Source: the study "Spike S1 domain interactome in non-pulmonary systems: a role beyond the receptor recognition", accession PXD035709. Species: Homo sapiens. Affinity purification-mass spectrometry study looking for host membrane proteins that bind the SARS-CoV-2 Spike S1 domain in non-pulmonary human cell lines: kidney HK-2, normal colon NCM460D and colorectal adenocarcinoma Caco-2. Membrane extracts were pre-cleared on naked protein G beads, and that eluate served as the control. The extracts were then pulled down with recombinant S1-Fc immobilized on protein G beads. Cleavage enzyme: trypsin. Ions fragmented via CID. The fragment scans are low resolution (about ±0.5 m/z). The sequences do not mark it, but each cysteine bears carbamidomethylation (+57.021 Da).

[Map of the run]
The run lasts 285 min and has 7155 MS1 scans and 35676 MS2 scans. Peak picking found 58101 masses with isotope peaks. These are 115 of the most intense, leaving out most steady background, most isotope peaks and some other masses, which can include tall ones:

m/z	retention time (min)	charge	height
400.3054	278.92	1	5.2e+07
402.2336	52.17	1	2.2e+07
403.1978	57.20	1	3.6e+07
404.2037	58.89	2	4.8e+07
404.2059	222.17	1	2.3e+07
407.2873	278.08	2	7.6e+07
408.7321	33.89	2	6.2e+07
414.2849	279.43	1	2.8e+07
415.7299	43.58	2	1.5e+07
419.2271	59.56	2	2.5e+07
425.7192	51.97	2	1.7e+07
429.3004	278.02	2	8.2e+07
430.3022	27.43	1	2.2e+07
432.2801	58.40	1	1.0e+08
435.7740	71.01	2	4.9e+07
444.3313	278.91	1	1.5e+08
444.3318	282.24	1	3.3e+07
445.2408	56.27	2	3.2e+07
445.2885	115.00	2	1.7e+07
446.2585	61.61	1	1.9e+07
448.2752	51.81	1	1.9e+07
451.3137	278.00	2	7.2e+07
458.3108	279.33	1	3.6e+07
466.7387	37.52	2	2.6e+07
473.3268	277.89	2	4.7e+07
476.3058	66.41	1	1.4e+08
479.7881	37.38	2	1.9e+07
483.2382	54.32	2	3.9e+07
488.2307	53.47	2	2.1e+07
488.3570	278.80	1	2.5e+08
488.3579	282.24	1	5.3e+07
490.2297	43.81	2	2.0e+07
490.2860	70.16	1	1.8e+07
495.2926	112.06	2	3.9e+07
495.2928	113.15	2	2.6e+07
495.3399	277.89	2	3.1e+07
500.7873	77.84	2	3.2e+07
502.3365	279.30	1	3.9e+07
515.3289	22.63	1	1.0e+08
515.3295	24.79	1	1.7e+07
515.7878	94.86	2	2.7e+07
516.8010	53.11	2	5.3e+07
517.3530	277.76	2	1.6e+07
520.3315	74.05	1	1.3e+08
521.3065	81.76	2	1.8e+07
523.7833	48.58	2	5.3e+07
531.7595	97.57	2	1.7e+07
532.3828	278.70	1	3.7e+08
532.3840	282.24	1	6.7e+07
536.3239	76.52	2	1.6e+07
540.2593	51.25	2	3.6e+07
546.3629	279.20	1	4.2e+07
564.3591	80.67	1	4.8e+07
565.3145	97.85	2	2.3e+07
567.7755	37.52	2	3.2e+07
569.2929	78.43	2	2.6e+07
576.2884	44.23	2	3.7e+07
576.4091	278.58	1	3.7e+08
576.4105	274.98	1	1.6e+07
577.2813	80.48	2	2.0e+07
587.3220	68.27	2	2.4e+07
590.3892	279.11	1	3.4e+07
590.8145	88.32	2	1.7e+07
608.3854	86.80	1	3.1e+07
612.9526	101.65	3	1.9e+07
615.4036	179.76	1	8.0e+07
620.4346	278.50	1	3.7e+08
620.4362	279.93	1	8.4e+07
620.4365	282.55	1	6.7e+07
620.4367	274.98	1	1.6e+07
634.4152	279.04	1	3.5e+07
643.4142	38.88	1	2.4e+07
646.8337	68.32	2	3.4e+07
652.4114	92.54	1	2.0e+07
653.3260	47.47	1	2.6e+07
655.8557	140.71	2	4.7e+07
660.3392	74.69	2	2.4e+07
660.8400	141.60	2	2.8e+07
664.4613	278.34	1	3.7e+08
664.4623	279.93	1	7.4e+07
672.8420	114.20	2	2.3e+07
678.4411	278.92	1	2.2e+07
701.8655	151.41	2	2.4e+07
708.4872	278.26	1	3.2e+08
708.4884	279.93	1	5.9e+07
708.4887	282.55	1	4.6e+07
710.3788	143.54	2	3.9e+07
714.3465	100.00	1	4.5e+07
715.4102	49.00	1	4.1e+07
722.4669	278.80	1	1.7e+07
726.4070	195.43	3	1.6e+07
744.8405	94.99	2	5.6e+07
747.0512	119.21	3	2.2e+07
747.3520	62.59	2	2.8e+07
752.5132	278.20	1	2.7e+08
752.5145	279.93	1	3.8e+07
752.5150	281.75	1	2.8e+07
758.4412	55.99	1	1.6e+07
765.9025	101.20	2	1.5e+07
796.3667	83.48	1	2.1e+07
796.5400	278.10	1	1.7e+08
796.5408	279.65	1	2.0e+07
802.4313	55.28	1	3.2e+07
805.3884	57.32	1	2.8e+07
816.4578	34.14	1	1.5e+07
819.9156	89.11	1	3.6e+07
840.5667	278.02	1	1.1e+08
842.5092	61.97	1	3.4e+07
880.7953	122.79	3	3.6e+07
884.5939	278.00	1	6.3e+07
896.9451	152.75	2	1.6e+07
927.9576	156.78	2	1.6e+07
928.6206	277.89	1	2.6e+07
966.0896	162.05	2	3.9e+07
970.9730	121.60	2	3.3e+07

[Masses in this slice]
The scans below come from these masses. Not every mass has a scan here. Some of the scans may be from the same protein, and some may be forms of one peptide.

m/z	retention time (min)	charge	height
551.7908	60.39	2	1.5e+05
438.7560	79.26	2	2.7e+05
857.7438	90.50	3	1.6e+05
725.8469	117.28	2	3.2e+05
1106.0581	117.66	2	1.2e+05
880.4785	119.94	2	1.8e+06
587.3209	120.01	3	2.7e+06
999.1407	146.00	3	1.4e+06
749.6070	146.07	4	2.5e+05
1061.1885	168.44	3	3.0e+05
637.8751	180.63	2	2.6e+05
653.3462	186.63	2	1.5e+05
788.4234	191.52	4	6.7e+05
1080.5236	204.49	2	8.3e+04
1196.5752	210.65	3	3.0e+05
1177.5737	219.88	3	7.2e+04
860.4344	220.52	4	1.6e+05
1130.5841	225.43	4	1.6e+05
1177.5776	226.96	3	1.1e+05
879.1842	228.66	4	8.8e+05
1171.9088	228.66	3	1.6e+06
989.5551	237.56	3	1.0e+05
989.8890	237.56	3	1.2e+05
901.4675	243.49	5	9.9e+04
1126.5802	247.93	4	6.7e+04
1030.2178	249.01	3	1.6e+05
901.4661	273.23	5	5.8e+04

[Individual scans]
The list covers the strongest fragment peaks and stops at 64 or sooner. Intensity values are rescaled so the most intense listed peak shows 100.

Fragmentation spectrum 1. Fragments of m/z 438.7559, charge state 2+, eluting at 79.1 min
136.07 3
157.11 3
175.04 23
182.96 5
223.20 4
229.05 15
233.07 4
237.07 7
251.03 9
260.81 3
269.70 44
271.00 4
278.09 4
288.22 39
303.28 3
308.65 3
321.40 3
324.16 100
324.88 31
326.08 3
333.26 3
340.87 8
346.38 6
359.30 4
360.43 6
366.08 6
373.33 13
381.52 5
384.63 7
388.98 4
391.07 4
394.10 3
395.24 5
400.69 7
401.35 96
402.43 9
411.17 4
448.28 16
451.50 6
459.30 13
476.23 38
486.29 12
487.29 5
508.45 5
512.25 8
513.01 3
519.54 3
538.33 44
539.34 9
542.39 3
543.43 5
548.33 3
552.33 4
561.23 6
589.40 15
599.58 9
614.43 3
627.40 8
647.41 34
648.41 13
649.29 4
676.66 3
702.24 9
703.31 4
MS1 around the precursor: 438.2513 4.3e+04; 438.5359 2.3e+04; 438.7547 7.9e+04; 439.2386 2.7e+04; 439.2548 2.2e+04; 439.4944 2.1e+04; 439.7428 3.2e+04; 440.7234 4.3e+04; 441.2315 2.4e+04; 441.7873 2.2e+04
Ions assigned: 401.35 -> b4, 288.22 -> y2 or b3, 476.23 -> y4, 175.04 -> b2 or y1, 589.40 -> y5 or b6, 373.33 -> a4, 459.30 -> y4-17, 402.43 -> b4 M+1, 702.24 -> b7 or y6
Best hit: SSLLTSLR, low
Protein: Coiled-coil domain-containing protein 170 (CCDC170, Q8IYT3), if the peptide is right

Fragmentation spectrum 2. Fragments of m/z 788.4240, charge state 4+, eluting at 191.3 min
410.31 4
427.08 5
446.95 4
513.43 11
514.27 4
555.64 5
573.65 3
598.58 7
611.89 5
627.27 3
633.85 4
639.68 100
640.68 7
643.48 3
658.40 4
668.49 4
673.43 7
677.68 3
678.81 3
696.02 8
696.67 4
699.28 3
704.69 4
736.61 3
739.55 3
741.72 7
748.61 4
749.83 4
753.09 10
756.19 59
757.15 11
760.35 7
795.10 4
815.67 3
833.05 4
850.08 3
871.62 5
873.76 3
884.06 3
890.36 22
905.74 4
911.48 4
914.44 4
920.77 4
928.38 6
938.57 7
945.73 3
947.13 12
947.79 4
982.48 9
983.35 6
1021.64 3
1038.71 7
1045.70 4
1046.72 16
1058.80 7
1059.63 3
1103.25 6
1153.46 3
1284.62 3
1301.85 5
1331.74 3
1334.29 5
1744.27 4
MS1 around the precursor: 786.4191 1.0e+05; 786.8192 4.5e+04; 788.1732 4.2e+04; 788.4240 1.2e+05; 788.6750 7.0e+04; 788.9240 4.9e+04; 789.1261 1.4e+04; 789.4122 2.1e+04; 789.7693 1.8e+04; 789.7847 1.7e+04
Ions assigned: -
Best hit: no confident match

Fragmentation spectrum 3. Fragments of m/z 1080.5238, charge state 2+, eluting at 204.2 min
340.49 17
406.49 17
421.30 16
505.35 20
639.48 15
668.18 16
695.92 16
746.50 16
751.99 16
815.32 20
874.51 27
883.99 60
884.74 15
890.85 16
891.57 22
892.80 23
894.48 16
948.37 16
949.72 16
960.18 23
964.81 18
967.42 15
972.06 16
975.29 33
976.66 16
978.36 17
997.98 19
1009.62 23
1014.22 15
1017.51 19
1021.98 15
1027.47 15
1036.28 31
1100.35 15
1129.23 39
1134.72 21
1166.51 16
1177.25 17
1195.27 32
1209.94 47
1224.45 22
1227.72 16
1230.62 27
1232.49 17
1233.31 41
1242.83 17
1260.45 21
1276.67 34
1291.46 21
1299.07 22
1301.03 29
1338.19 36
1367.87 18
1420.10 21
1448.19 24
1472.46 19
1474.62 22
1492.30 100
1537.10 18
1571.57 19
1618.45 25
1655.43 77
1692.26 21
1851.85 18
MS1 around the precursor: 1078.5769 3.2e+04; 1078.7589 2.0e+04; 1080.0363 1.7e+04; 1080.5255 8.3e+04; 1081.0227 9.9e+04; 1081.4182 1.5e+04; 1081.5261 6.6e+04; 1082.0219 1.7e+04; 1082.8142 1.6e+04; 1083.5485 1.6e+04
Ions assigned: 1474.62 -> b13-18, 1291.46 -> y10, 505.35 -> y4, 815.32 -> y6, 978.36 -> y7, 668.18 -> y5
Best hit: EPMIGVNQELAYFYPELF, very low
Protein: Alpha-S1-casein (CSN1S1, P02662, Bos taurus), a common contaminant, if the peptide is right

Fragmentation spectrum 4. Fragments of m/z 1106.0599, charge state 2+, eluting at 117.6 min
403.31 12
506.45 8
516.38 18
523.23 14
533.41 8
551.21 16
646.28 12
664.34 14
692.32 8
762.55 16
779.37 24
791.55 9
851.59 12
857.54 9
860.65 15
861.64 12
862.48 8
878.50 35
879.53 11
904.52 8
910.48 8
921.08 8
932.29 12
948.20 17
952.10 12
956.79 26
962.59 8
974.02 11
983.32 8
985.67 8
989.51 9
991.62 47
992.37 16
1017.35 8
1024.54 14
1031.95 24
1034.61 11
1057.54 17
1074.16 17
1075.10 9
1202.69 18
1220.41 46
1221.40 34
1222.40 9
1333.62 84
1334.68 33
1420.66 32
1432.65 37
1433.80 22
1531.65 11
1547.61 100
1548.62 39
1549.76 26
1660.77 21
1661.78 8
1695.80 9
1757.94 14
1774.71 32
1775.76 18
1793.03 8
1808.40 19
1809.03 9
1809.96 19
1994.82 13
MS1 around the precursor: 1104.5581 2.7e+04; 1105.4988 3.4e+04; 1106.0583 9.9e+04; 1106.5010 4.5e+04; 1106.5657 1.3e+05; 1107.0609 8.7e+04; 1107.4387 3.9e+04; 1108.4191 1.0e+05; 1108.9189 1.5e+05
Ions assigned: 1547.61 -> y14, 1333.62 -> y12, 991.62 -> b9, 1220.41 -> y11, 1432.65 -> y13, 878.50 -> b8, 1221.40 -> y11 M+1, 1334.68 -> y12 M+1, 1774.71 -> y16, 1420.66 -> b13, 956.79 -> y17(2+), 779.37 -> b7, 1433.80 -> y13 M+1, 1660.77 -> y15, 516.38 -> y5, 1775.76 -> y16 M+1, 551.21 -> b5, 664.34 -> b6, 523.23 -> a5, 403.31 -> y4, 646.28 -> b6-18 or y6-17, 879.53 -> b8 M+1, 1531.65 -> b14-17, 1034.61 -> y9, 1695.80 -> b15, 1809.03 -> b16, 791.55 -> y7, 1661.78 -> y15 M+1, 1017.35 -> y9-17
Best hit: LGEHNIDVLEGNEQFINAAK, high
Protein: Trypsin (P00761, Sus scrofa), a common contaminant

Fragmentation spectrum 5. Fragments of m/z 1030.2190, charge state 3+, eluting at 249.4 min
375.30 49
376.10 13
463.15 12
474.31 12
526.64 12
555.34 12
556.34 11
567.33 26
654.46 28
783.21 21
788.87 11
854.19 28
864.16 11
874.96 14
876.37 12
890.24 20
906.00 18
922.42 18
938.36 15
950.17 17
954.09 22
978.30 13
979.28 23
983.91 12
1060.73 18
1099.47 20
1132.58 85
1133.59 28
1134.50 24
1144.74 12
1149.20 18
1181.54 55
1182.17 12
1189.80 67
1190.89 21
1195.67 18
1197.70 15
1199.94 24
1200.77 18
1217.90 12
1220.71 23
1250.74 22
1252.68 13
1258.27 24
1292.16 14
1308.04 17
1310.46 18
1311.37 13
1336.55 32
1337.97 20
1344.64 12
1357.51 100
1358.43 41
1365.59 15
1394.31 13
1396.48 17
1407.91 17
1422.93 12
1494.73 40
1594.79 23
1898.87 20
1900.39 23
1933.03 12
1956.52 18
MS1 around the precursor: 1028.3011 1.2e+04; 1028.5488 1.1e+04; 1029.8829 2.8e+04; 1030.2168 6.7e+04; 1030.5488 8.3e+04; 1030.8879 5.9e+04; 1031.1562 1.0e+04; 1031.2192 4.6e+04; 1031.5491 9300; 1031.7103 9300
Ions assigned: 1357.51 -> b26(2+), 1132.58 -> y10, 1189.80 -> y11, 1181.54 -> b12, 375.30 -> y3, 1494.73 -> b15, 1336.55 -> y12, 654.46 -> b7 or y6-18, 1133.59 -> y10 M+1, 854.19 -> y15(2+) or b9, 1258.27 -> b24(2+) or y23-18(2+), 954.09 -> y17(2+), 783.21 -> b8, 1190.89 -> y11 M+1, 1898.87 -> b18, 1310.46 -> b13, 922.42 -> y8, 950.17 -> b18(2+), 1311.37 -> b13 M+1, 978.30 -> b19(2+), 376.10 -> y3 M+1, 474.31 -> y4, 555.34 -> b6, 1422.93 -> b27(2+), 876.37 -> b17(2+), 1217.90 -> y22(2+)
Best hit: GLIDGVVEADLVEALQEFGPISYVVVMPK picked at isotope +1, fairly high
Protein: Heterogeneous nuclear ribonucleoprotein L (HNRNPL, P14866)

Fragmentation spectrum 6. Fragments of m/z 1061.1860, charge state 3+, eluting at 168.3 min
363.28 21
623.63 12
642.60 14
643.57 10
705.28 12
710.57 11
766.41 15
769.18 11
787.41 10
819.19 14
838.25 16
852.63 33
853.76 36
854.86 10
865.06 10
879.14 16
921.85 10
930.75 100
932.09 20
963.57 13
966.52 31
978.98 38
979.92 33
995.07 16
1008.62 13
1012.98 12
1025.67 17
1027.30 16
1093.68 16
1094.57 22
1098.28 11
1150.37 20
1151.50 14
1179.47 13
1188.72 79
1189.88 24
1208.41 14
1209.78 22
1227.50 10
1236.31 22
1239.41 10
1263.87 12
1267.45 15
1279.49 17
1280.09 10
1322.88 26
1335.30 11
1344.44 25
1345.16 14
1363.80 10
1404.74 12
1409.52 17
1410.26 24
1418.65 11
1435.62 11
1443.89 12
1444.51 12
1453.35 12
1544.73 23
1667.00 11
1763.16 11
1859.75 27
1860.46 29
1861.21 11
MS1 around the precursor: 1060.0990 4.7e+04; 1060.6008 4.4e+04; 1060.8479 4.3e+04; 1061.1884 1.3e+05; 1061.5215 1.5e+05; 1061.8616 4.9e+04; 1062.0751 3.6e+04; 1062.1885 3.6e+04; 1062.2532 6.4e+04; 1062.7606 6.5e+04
Ions assigned: 1188.72 -> y20(2+), 966.52 -> y8, 1544.73 -> b13, 1236.31 -> b21(2+), 363.28 -> y3, 932.09 -> y16(2+), 838.25 -> y7, 819.19 -> y14(2+), 1453.35 -> b25(2+), 1444.51 -> b25-18(2+), 1418.65 -> y24(2+), 710.57 -> y6, 787.41 -> b7-18
Best hit: SEEMQTVQQEQLLQETQALQQSFLSEK picked at isotope +1, low; alternatively SEEMQTVQQEQLLQETQ[Deamidated]ALQQSFLSEK, very low
Protein: Plectin (PLEC, Q15149), if the peptide is right

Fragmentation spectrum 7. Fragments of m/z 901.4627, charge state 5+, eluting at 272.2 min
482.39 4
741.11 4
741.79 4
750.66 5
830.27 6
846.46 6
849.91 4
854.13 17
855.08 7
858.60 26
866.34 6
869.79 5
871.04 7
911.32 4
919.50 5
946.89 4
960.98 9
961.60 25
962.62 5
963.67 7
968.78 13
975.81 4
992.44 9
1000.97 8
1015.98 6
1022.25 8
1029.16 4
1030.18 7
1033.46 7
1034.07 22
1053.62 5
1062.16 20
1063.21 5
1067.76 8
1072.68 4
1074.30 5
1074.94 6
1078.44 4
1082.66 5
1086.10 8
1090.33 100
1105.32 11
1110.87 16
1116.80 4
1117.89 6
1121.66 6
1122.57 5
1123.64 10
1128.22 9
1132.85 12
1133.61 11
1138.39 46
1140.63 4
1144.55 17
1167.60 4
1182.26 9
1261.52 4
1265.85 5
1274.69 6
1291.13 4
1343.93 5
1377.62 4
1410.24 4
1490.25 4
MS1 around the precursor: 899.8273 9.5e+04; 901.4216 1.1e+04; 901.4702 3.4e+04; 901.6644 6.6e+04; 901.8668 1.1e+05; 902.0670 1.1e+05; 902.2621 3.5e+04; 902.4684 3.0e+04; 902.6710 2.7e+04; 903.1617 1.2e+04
Ions assigned: -
Best hit: not identified

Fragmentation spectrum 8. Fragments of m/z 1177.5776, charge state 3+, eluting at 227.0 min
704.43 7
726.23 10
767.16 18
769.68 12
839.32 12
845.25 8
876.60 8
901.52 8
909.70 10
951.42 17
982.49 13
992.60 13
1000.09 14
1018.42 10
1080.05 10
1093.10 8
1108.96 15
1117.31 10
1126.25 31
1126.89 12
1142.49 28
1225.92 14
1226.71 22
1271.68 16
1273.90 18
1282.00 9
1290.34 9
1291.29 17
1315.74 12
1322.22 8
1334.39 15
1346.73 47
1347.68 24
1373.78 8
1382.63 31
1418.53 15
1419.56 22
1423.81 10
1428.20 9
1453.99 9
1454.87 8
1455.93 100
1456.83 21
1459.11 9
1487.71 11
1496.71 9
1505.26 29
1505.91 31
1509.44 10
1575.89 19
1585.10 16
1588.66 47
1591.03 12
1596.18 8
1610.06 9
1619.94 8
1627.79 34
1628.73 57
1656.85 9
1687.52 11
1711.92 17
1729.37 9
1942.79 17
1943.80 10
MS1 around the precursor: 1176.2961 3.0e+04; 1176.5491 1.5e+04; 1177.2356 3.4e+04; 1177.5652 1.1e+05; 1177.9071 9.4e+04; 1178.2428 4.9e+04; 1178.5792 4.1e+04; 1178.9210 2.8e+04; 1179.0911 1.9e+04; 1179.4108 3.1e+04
Ions assigned: 1455.93 -> y26(2+), 1346.73 -> y24(2+), 1588.66 -> y14, 1627.79 -> y30(2+), 1126.25 -> y20(2+), 1382.63 -> y25(2+), 1505.26 -> y27(2+), 1142.49 -> y10, 767.16 -> b7, 951.42 -> b9, 1418.53 -> y12, 1000.09 -> b19(2+), 1225.92 -> y22(2+), 982.49 -> y17(2+), 1018.42 -> y18(2+), 1656.85 -> b30(2+), 1290.34 -> y23(2+)
Best hit: FQSSAVM[Oxidation]ALQEASEAYLVGLFEDTNLCAIHAK picked at isotope +1, fairly high
Protein: Histone H3.2 (H3C15, Q71DI3)

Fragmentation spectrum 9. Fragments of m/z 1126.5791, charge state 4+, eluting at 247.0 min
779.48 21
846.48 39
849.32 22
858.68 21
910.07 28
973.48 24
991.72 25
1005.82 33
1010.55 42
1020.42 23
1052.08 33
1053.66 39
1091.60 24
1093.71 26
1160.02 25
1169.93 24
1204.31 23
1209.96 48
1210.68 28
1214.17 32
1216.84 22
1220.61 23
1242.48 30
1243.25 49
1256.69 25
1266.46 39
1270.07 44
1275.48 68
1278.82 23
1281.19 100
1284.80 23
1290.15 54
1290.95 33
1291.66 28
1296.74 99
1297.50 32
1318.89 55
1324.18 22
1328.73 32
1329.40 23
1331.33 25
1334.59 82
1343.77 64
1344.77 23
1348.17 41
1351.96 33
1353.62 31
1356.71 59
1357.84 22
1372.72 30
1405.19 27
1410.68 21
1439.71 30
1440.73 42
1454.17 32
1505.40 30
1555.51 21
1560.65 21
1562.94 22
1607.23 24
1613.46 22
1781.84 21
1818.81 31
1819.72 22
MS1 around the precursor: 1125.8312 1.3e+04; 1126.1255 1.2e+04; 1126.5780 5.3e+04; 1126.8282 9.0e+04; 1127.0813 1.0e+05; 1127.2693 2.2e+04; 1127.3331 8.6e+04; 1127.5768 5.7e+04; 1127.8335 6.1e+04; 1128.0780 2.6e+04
Ions assigned: -
Best hit: unassigned

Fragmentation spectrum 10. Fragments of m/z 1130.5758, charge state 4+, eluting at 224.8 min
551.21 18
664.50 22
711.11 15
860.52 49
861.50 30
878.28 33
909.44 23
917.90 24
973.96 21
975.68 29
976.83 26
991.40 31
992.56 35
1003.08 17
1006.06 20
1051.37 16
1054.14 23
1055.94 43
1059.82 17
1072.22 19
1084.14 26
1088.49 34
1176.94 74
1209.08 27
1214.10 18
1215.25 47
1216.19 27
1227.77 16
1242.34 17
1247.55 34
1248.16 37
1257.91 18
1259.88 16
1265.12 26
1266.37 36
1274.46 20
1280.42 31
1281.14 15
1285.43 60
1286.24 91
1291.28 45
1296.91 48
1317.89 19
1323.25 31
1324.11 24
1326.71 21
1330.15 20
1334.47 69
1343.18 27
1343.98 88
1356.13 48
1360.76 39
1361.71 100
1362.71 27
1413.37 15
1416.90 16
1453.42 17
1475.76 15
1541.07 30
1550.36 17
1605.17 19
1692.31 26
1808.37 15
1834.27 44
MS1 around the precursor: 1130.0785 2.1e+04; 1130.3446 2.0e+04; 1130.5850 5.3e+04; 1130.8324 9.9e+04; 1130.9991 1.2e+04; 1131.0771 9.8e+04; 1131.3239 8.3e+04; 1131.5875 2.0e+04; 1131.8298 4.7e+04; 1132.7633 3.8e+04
Ions assigned: 1361.71 -> y36(3+), 1286.24 -> y34(3+), 1176.94 -> y31(3+), 1356.13 -> y24(2+), 1247.55 -> y33(3+), 878.28 -> b8, 991.40 -> b9, 1343.18 -> b24(2+), 917.90 -> y16(2+), 1274.46 -> b23(2+) or b12-17, 551.21 -> b5, 1257.91 -> b34(3+), 1550.36 -> y27(2+), 711.11 -> b13(2+)
Best hit: LGEHNIDVLEGNEQFINAAKIIT[Formyl]HPNFNGNTLDNDIM[Oxidation]LIK, very low; alternatively LGEHNIDVLEGNEQFINAAK[Formyl]IITHPNFNGNTLDNDIM[Oxidation]LIK, very low
Protein: Trypsin (P00761, Sus scrofa), a common contaminant, if the peptide is right

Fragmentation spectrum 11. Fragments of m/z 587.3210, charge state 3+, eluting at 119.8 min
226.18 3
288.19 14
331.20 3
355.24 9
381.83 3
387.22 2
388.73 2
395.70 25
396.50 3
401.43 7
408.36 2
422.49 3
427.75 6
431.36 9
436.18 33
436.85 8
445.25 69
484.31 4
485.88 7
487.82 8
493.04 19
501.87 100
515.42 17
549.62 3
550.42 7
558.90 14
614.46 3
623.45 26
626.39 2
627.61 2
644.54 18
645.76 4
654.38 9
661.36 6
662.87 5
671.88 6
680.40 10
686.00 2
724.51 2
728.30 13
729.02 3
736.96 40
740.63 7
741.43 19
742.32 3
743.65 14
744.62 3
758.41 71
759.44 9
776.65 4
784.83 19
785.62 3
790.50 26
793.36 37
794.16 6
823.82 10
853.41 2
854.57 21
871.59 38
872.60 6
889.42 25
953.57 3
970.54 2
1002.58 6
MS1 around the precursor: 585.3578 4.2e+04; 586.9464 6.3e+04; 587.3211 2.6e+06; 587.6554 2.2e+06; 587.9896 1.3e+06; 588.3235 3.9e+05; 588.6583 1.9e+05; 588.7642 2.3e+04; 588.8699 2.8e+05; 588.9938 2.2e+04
Ions assigned: 501.87 -> b9(2+), 758.41 -> y6, 445.25 -> b8(2+), 736.96 -> b13(2+), 871.59 -> y7, 793.36 -> b14(2+), 436.18 -> b4 or y7(2+), 623.45 -> b11(2+), 790.50 -> b7, 395.70 -> b7(2+), 889.42 -> b8, 854.57 -> y7-17, 741.43 -> y6-17, 493.04 -> b9-18(2+), 644.54 -> y5, 515.42 -> y4, 558.90 -> b10(2+), 288.19 -> y2, 728.30 -> b13-18(2+) or b13-17(2+), 680.40 -> b12(2+), 759.44 -> y6 M+1, 401.43 -> y3, 485.88 -> y8(2+), 872.60 -> y7 M+1, 1002.58 -> b9, 661.36 -> b6, 662.87 -> y11(2+), 742.32 -> y6-17 M+1, 970.54 -> y8, 626.39 -> y5-18
Best hit: HQGLPQEVLNENLLR, high
Protein: Alpha-S1-casein (CSN1S1, P02662, Bos taurus), a common contaminant

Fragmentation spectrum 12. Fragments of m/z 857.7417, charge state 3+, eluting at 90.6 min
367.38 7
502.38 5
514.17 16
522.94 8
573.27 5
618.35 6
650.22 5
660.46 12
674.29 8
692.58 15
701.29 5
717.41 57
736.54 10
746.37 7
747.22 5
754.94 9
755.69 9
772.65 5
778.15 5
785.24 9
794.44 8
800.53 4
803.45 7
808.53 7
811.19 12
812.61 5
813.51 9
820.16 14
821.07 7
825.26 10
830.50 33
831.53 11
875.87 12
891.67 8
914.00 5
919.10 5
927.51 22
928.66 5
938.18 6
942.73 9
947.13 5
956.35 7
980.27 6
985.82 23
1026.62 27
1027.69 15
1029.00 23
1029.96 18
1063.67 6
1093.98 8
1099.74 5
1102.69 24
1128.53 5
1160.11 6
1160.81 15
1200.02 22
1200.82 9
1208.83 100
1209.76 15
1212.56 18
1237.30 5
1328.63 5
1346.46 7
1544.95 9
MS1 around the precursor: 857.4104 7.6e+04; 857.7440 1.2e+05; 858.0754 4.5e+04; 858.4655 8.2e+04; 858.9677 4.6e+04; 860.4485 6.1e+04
Ions assigned: 1208.83 -> y24(2+), 717.41 -> y9, 830.50 -> y10, 1026.62 -> y12, 1102.69 -> y22(2+), 985.82 -> y20(2+), 1029.00 -> y21(2+), 927.51 -> b17(2+), 514.17 -> b5 or y12(2+), 1027.69 -> y12 M+1, 820.16 -> y17(2+), 660.46 -> y8, 811.19 -> y17-18(2+), 831.53 -> y10 M+1, 813.51 -> y10-17, 1346.46 -> b12, 803.45 -> b8, 1160.11 -> y23(2+), 1063.67 -> b21(2+), 947.13 -> b18-18(2+), 1328.63 -> b12-18
Best hit: GPPDFSSDEEREPTPVLGSGAAAAGR picked at isotope +1, fairly high
Protein: Lamina-associated polypeptide 2, isoform alpha (TMPO, P42166)

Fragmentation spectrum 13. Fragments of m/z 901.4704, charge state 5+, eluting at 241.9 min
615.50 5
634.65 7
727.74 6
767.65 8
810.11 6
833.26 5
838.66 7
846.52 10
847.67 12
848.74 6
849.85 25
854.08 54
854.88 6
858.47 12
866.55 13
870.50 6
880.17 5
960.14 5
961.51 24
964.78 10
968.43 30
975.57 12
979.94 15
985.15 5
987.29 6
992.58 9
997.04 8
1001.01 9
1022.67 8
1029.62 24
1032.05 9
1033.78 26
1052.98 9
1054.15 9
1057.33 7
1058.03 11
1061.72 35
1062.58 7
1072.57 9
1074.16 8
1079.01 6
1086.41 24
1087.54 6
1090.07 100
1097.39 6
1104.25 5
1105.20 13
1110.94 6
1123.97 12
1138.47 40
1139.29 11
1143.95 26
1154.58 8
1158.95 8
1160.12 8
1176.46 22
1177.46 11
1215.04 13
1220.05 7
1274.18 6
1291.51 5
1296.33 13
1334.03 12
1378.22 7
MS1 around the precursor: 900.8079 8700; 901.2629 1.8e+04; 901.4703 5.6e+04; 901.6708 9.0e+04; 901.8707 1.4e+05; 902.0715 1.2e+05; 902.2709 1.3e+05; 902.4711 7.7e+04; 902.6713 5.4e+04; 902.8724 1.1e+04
Ions assigned: 961.51 -> y8, 846.52 -> y7
Best hit: LGEHNIDVLEGNEQFINAAK[Formyl]IITHPNFNGNTLDNDIMLIK, very low; alternatively LGEHNIDVLEGNEQFINAAKIITHPNFNGNT[Formyl]LDNDIMLIK, very low; alternatively LGEHNIDVLEGNEQFINAAKIIT[Formyl]HPNFNGNTLDNDIMLIK, very low
Protein: Trypsin (P00761, Sus scrofa), a common contaminant, if the peptide is right

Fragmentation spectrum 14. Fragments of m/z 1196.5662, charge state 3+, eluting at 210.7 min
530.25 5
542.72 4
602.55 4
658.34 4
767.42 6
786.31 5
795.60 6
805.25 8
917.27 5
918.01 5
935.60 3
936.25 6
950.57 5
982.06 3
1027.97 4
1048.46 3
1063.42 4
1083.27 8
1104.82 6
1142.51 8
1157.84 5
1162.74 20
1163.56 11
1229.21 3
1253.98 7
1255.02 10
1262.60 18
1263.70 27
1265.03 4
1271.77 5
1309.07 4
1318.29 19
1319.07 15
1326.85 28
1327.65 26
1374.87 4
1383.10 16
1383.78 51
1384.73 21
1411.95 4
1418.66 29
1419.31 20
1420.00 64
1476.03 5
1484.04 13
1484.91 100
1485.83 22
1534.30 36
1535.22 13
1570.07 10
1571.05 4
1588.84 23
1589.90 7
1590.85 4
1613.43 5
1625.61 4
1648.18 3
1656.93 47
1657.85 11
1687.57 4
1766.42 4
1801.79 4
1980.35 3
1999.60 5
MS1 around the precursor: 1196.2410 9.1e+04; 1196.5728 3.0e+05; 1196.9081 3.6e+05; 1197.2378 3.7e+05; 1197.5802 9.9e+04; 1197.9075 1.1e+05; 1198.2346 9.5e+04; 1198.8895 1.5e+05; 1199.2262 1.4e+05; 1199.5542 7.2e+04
Ions assigned: 1484.91 -> y26(2+), 1383.78 -> y24(2+), 1656.93 -> y30(2+), 1534.30 -> y27(2+), 1418.66 -> y12, 1326.85 -> y23(2+), 1588.84 -> y14, 1162.74 -> y20(2+), 1419.31 -> y25(2+), 1318.29 -> y23-18(2+), 1262.60 -> y22(2+), 1570.07 -> y28(2+), 1142.51 -> y10, 1589.90 -> y14 M+1, 1613.43 -> y29(2+), 1271.77 -> y11, 935.60 -> b9
Best hit: FQSSAVMALQ[Deamidated]EACEAYLVGLFEDTNLCAIHAK, medium
Protein: Histone H3.1 (H3C1, P68431), if the peptide is right

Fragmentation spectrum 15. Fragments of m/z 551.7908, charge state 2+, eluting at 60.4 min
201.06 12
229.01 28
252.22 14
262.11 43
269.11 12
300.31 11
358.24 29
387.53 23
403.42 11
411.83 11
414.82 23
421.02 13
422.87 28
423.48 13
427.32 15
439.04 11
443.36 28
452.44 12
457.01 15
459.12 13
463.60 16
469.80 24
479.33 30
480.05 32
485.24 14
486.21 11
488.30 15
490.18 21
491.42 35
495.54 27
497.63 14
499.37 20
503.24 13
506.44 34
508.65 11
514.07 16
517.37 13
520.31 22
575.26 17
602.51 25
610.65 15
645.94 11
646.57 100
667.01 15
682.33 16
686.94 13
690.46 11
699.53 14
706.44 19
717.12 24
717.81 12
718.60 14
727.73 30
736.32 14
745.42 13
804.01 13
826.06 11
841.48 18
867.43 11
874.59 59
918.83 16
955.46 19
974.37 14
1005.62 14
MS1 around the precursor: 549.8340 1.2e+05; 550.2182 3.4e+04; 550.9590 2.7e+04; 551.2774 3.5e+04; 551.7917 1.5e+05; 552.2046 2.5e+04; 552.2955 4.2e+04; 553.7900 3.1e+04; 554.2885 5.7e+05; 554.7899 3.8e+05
Ions assigned: 646.57 -> y6, 874.59 -> y8, 358.24 -> b3, 387.53 -> y3, 745.42 -> y7
Best hit: VEEVDGSLVR, fairly high
Protein: Histone-lysine N-methyltransferase SETDB1 (SETDB1, Q15047)

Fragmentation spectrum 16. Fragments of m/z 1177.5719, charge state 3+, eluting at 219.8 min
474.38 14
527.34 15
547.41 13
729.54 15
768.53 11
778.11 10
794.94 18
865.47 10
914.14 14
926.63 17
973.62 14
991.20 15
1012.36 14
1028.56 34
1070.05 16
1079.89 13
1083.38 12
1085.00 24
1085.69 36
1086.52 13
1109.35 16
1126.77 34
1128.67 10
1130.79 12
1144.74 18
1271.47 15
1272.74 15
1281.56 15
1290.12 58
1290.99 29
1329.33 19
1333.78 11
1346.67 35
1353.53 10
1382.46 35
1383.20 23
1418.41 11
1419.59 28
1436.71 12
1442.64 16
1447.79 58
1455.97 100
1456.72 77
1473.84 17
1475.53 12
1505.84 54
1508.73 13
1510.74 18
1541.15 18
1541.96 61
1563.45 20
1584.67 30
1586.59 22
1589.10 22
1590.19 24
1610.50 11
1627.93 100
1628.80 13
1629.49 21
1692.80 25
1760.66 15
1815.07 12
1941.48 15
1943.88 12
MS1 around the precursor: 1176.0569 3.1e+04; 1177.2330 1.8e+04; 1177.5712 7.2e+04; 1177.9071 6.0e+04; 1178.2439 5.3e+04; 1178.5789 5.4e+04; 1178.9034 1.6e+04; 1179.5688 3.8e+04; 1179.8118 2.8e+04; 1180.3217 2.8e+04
Ions assigned: 1455.97 -> y26(2+), 1505.84 -> y27(2+), 1382.46 -> y25(2+), 1126.77 -> y20(2+), 1028.56 -> y9, 1584.67 -> y29(2+), 1419.59 -> y12, 1692.80 -> b31(2+) or y31(2+), 1589.10 -> b29(2+), 1541.15 -> y28(2+), 1272.74 -> y11, 991.20 -> b19-18(2+), 1083.38 -> y19(2+), 865.47 -> b16(2+), 1128.67 -> y31(3+)
Best hit: FQSSAVM[Oxidation]ALQEASEAYLVGLFEDTN[Deamidated]LCAIHAK, low; alternatively FQSSAVM[Oxidation]ALQEASEAYLVGLFEDTNLCAIHAK picked at isotope +1, very low
Protein: Histone H3.2 (H3C15, Q71DI3), if the peptide is right

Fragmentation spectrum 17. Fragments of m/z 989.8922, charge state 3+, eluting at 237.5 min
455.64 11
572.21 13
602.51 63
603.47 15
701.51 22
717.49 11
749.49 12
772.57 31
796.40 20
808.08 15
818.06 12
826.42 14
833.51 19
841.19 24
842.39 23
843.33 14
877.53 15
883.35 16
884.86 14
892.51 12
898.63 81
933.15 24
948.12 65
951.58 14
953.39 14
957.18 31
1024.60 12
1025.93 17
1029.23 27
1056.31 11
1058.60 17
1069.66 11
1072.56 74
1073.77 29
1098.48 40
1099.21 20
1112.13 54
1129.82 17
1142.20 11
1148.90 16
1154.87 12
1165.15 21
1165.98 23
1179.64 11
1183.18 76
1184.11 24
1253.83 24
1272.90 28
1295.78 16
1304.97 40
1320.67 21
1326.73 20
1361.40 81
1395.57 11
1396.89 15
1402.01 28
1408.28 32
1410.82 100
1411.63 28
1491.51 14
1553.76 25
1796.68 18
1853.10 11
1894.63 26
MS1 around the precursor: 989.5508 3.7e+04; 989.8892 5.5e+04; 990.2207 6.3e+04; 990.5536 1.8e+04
Ions assigned: 1410.82 -> b27(2+), 898.63 -> b17(2+), 1361.40 -> b26(2+), 1183.18 -> b23(2+), 1072.56 -> y10, 948.12 -> b18(2+), 602.51 -> y5, 1098.48 -> b21(2+), 1304.97 -> b25(2+), 772.57 -> y7, 1402.01 -> b27-18(2+), 701.51 -> y6, 1320.67 -> y25(2+), 1326.73 -> b12, 1295.78 -> b25-18(2+), 603.47 -> y5 M+1, 826.42 -> a8, 1024.60 -> b20-18(2+), 1179.64 -> b11
Best hit: LITVNTPDLVLFVGEALVGNEAVDQLVK picked at isotope +1, fairly high
Protein: Signal recognition particle receptor subunit alpha (SRPRA, P08240)

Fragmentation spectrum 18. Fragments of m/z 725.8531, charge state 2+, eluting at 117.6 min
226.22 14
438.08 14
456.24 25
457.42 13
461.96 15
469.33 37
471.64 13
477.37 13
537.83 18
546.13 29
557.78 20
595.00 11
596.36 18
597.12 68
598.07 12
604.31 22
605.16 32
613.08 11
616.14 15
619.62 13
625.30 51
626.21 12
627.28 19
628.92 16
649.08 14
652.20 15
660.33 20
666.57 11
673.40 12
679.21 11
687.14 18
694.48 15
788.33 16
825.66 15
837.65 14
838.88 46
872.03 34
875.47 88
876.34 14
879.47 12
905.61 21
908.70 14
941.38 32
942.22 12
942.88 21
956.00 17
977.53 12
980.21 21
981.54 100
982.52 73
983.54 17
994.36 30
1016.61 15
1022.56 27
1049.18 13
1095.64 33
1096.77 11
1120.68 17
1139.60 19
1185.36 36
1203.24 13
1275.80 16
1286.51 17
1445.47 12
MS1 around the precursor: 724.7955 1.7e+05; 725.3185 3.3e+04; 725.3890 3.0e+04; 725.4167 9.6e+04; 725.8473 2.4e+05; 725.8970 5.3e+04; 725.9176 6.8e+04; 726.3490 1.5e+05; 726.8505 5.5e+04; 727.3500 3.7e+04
Ions assigned: 982.52 -> y9, 597.12 -> b6, 469.33 -> b5, 1286.51 -> b13-18, 983.54 -> y9 M+1, 598.07 -> b6 M+1
Best hit: [Gln->pyro-Glu]-QSVGNKSMSFPTGK, low; alternatively ELWFSDDPNVTK, very low
Protein: Exosome complex component 10 (EXOSC10, Q01780), if the peptide is right

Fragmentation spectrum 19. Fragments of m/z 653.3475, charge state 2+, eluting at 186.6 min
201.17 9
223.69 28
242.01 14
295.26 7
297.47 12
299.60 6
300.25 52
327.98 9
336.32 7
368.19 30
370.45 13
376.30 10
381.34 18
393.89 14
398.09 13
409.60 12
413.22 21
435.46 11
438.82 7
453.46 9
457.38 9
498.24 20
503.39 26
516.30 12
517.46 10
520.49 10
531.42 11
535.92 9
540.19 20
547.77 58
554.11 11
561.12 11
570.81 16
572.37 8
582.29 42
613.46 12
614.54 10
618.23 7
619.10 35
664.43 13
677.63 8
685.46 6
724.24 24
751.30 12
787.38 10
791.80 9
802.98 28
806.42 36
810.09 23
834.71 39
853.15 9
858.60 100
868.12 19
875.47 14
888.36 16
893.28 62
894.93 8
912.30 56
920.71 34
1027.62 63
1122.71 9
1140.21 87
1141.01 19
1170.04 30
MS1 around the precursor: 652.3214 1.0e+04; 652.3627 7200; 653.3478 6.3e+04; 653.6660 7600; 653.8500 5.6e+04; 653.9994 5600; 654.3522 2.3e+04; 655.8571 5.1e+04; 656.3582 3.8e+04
Ions assigned: 1027.62 -> b10, 893.28 -> y9, 912.30 -> b9, 300.25 -> b2, 806.42 -> y8, 413.22 -> b3, 875.47 -> y9-18, 1122.71 -> b11-18, 618.23 -> y6-17
Best hit: LWISNGGLADIF, high
Protein: Very long-chain specific acyl-CoA dehydrogenase, mitochondrial (ACADVL, P49748)

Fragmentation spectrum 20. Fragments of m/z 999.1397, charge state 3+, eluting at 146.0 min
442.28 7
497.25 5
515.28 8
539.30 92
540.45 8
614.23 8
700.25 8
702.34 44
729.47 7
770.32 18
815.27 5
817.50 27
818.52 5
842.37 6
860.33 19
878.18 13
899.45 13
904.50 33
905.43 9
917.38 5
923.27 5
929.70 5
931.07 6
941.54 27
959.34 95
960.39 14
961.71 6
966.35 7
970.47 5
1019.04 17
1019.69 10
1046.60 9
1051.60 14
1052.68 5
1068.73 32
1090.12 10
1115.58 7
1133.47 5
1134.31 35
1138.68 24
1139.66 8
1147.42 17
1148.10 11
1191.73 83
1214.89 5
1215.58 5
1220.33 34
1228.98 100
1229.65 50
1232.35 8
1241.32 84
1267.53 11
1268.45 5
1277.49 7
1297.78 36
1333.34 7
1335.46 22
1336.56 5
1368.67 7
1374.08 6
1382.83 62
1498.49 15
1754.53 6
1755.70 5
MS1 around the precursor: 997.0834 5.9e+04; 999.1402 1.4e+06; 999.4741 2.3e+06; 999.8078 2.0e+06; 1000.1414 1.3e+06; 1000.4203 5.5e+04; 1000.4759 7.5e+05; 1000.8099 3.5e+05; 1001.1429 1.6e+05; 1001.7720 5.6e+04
Ions assigned: 1228.98 -> b23(2+), 959.34 -> b10, 539.30 -> y5, 1241.32 -> y22(2+), 1191.73 -> y21(2+), 1382.83 -> b26(2+), 702.34 -> y6, 1297.78 -> y23(2+), 1134.31 -> y20(2+), 904.50 -> y8, 1068.73 -> y19(2+), 817.50 -> y7, 1138.68 -> y10 or b22-18(2+), 860.33 -> b9, 1019.04 -> y18(2+), 1147.42 -> b22(2+), 960.39 -> b10 M+1, 1051.60 -> y9, 878.18 -> y15(2+), 1267.53 -> y11, 1090.12 -> b21(2+), 905.43 -> y8 M+1, 1046.60 -> b20(2+), 515.28 -> b6, 540.45 -> y5 M+1, 614.23 -> b7, 442.28 -> y4, 1333.34 -> y24(2+), 1368.67 -> y25(2+), 729.47 -> b8, 1277.49 -> b24(2+), 842.37 -> b9-18, 1268.45 -> y11 M+1, 929.70 -> b18(2+), 818.52 -> y7 M+1, 815.27 -> b16(2+), 1052.68 -> y9 M+1, 497.25 -> b6-18
Best hit: SGDAAIVDMVPGKPMCVESFSDYPPLGR, high
Protein: Elongation factor 1-alpha 1 (EEF1A1, P68104) (or a close relative)

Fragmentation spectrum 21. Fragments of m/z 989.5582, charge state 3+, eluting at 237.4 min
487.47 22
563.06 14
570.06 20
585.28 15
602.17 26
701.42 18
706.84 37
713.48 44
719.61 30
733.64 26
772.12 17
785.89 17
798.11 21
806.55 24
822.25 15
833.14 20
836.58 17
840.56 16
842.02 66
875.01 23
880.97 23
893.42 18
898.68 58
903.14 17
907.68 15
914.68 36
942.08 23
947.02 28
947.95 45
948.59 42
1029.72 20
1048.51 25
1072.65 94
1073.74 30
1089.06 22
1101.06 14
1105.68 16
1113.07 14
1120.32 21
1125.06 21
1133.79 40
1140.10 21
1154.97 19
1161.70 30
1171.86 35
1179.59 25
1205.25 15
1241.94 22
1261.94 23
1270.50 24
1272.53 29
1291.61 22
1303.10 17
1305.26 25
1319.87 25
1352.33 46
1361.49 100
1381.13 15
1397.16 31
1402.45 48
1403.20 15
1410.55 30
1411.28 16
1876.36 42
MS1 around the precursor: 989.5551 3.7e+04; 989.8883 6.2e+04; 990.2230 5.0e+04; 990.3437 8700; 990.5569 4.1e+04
Ions assigned: 1361.49 -> b26(2+), 1072.65 -> y10, 842.02 -> b16(2+), 898.68 -> b17(2+), 1352.33 -> b26-18(2+), 947.95 -> b18(2+), 1133.79 -> b22(2+), 1171.86 -> y11, 1073.74 -> y10 M+1, 1161.70 -> b11-18, 1410.55 -> b27(2+), 602.17 -> y5, 1179.59 -> b11, 806.55 -> b15(2+), 942.08 -> y18-18(2+), 1261.94 -> y24-18(2+), 487.47 -> y4, 833.14 -> b16-18(2+), 701.42 -> y6, 836.58 -> b8-18, 1105.68 -> y21-18(2+)
Best hit: LITVNTPDLVLFVGEALVGNEAVDQLVK, fairly high
Protein: Signal recognition particle receptor subunit alpha (SRPRA, P08240)

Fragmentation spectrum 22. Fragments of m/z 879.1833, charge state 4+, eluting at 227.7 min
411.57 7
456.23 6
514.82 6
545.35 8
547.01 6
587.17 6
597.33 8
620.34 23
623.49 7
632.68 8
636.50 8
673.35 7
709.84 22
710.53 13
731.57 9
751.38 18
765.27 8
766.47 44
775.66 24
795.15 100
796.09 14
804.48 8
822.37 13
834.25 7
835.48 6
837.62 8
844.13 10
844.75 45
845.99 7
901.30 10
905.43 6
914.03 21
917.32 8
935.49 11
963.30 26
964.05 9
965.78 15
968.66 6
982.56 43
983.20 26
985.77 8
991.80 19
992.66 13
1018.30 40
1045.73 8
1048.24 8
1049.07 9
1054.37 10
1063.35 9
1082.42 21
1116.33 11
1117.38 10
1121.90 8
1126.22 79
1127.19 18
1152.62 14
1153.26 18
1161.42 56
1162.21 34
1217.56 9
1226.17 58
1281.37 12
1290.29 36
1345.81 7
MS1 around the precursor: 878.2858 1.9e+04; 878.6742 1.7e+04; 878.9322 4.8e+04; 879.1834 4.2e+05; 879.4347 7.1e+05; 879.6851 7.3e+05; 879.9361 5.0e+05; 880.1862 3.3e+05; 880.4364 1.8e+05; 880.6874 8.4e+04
Ions assigned: 795.15 -> y14(2+), 1126.22 -> y20(2+), 1226.17 -> y22(2+), 1161.42 -> y21(2+), 844.75 -> y15(2+), 766.47 -> y13(2+), 982.56 -> y17(2+), 1018.30 -> y18(2+), 1290.29 -> y23(2+), 620.34 -> b6, 709.84 -> y12(2+), 1082.42 -> y19(2+), 914.03 -> b17(2+), 751.38 -> b7, 965.78 -> y26(3+), 1152.62 -> y21-18(2+), 822.37 -> b8, 935.49 -> b9, 901.30 -> y16(2+), 1063.35 -> b10, 636.50 -> y11(2+), 804.48 -> b8-18
Best hit: FQSSAVMALQEASEAYLVGLFEDTNLCAIHAK, high
Protein: Histone H3.2 (H3C15, Q71DI3)

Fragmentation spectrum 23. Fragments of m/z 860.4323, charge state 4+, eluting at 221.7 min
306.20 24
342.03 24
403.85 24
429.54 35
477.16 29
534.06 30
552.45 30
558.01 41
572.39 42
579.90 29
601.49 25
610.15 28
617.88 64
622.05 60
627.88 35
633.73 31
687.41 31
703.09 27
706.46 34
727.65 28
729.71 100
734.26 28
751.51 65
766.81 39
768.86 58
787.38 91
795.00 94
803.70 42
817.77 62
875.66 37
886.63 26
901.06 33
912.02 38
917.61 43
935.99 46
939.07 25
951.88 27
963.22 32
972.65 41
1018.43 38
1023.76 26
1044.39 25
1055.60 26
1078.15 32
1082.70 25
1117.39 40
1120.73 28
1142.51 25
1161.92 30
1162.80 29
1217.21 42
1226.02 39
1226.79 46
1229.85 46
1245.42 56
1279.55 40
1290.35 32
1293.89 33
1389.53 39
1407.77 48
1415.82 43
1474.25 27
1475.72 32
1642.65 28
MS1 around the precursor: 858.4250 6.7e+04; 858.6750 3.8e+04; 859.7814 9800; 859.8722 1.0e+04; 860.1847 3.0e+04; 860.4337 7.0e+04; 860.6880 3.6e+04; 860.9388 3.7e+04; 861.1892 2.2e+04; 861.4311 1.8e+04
Ions assigned: 795.00 -> y14(2+), 817.77 -> y22(3+), 1226.02 -> y22(2+), 1018.43 -> y18(2+), 901.06 -> y16(2+), 1290.35 -> y23(2+), 1161.92 -> y21(2+), 477.16 -> a5, 1142.51 -> y10, 1082.70 -> y19(2+)
Best hit: FQSAAIGALQEASEAYLVGLFEDTNLCAIHAK picked at isotope +1, low; alternatively FQ[Deamidated]SAAIGALQEASEAYLVGLFEDTNLCAIHAK, very low; alternatively FQSAAIGALQ[Deamidated]EASEAYLVGLFEDTNLCAIHAK, very low
Protein: Histone H3.3 (H3-3A, P84243), if the peptide is right

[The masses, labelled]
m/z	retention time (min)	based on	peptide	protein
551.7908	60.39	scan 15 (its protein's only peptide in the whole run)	VEEVDGSLVR	SETDB1 (rests on one peptide)
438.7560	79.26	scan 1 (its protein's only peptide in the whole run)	SSLLTSLR (uncertain)	CCDC170, if the peptide is right (rests on one peptide)
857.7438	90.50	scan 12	GPPDFSSDEEREPTPVLGSGAAAAGR picked at isotope +1	TMPO
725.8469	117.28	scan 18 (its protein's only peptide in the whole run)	[Gln->pyro-Glu]-QSVGNKSMSFPTGK (uncertain)	EXOSC10, if the peptide is right (rests on one peptide)
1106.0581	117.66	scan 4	LGEHNIDVLEGNEQFINAAK	Trypsin (P00761) of Sus scrofa, a contaminant
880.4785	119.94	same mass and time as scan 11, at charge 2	HQGLPQEVLNENLLR	CSN1S1 of Bos taurus, a contaminant
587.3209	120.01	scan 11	HQGLPQEVLNENLLR	CSN1S1 of Bos taurus, a contaminant
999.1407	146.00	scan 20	SGDAAIVDMVPGKPMCVESFSDYPPLGR	EEF1A1 (or a close relative)
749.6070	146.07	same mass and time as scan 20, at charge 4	SGDAAIVDMVPGKPMCVESFSDYPPLGR	EEF1A1 (or a close relative)
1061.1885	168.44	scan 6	SEEMQTVQQEQLLQETQALQQSFLSEK picked at isotope +1 (uncertain)	PLEC, if the peptide is right
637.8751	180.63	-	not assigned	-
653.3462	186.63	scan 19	LWISNGGLADIF	ACADVL
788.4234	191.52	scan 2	not assigned	-
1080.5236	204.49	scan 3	EPMIGVNQELAYFYPELF (only a guess)	CSN1S1 of Bos taurus, a contaminant, if the peptide is right
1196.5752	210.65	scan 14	FQSSAVMALQ[Deamidated]EACEAYLVGLFEDTNLCAIHAK (uncertain)	H3C1, if the peptide is right
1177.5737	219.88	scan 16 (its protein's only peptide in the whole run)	FQSSAVM[Oxidation]ALQEASEAYLVGLFEDTN[Deamidated]LCAIHAK (uncertain)	H3C15, if the peptide is right (rests on one peptide)
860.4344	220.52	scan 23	FQSAAIGALQEASEAYLVGLFEDTNLCAIHAK picked at isotope +1 (only a guess)	H3-3A, if the peptide is right
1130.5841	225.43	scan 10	LGEHNIDVLEGNEQFINAAKIIT[Formyl]HPNFNGNTLDNDIM[Oxidation]LIK (only a guess)	Trypsin (P00761) of Sus scrofa, a contaminant, if the peptide is right
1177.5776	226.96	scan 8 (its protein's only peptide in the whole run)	FQSSAVM[Oxidation]ALQEASEAYLVGLFEDTNLCAIHAK picked at isotope +1	H3C15 (rests on one peptide)
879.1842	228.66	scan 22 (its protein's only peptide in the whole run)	FQSSAVMALQEASEAYLVGLFEDTNLCAIHAK	H3C15 (rests on one peptide)
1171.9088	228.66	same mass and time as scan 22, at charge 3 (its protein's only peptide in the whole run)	FQSSAVMALQEASEAYLVGLFEDTNLCAIHAK	H3C15 (rests on one peptide)
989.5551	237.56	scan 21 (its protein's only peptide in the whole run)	LITVNTPDLVLFVGEALVGNEAVDQLVK	SRPRA (rests on one peptide)
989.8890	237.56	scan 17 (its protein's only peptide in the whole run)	LITVNTPDLVLFVGEALVGNEAVDQLVK picked at isotope +1	SRPRA (rests on one peptide)
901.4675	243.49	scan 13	LGEHNIDVLEGNEQFINAAK[Formyl]IITHPNFNGNTLDNDIMLIK (only a guess)	Trypsin (P00761) of Sus scrofa, a contaminant, if the peptide is right
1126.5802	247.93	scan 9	not assigned	-
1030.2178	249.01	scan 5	GLIDGVVEADLVEALQEFGPISYVVVMPK picked at isotope +1	HNRNPL
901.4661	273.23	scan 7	not assigned	-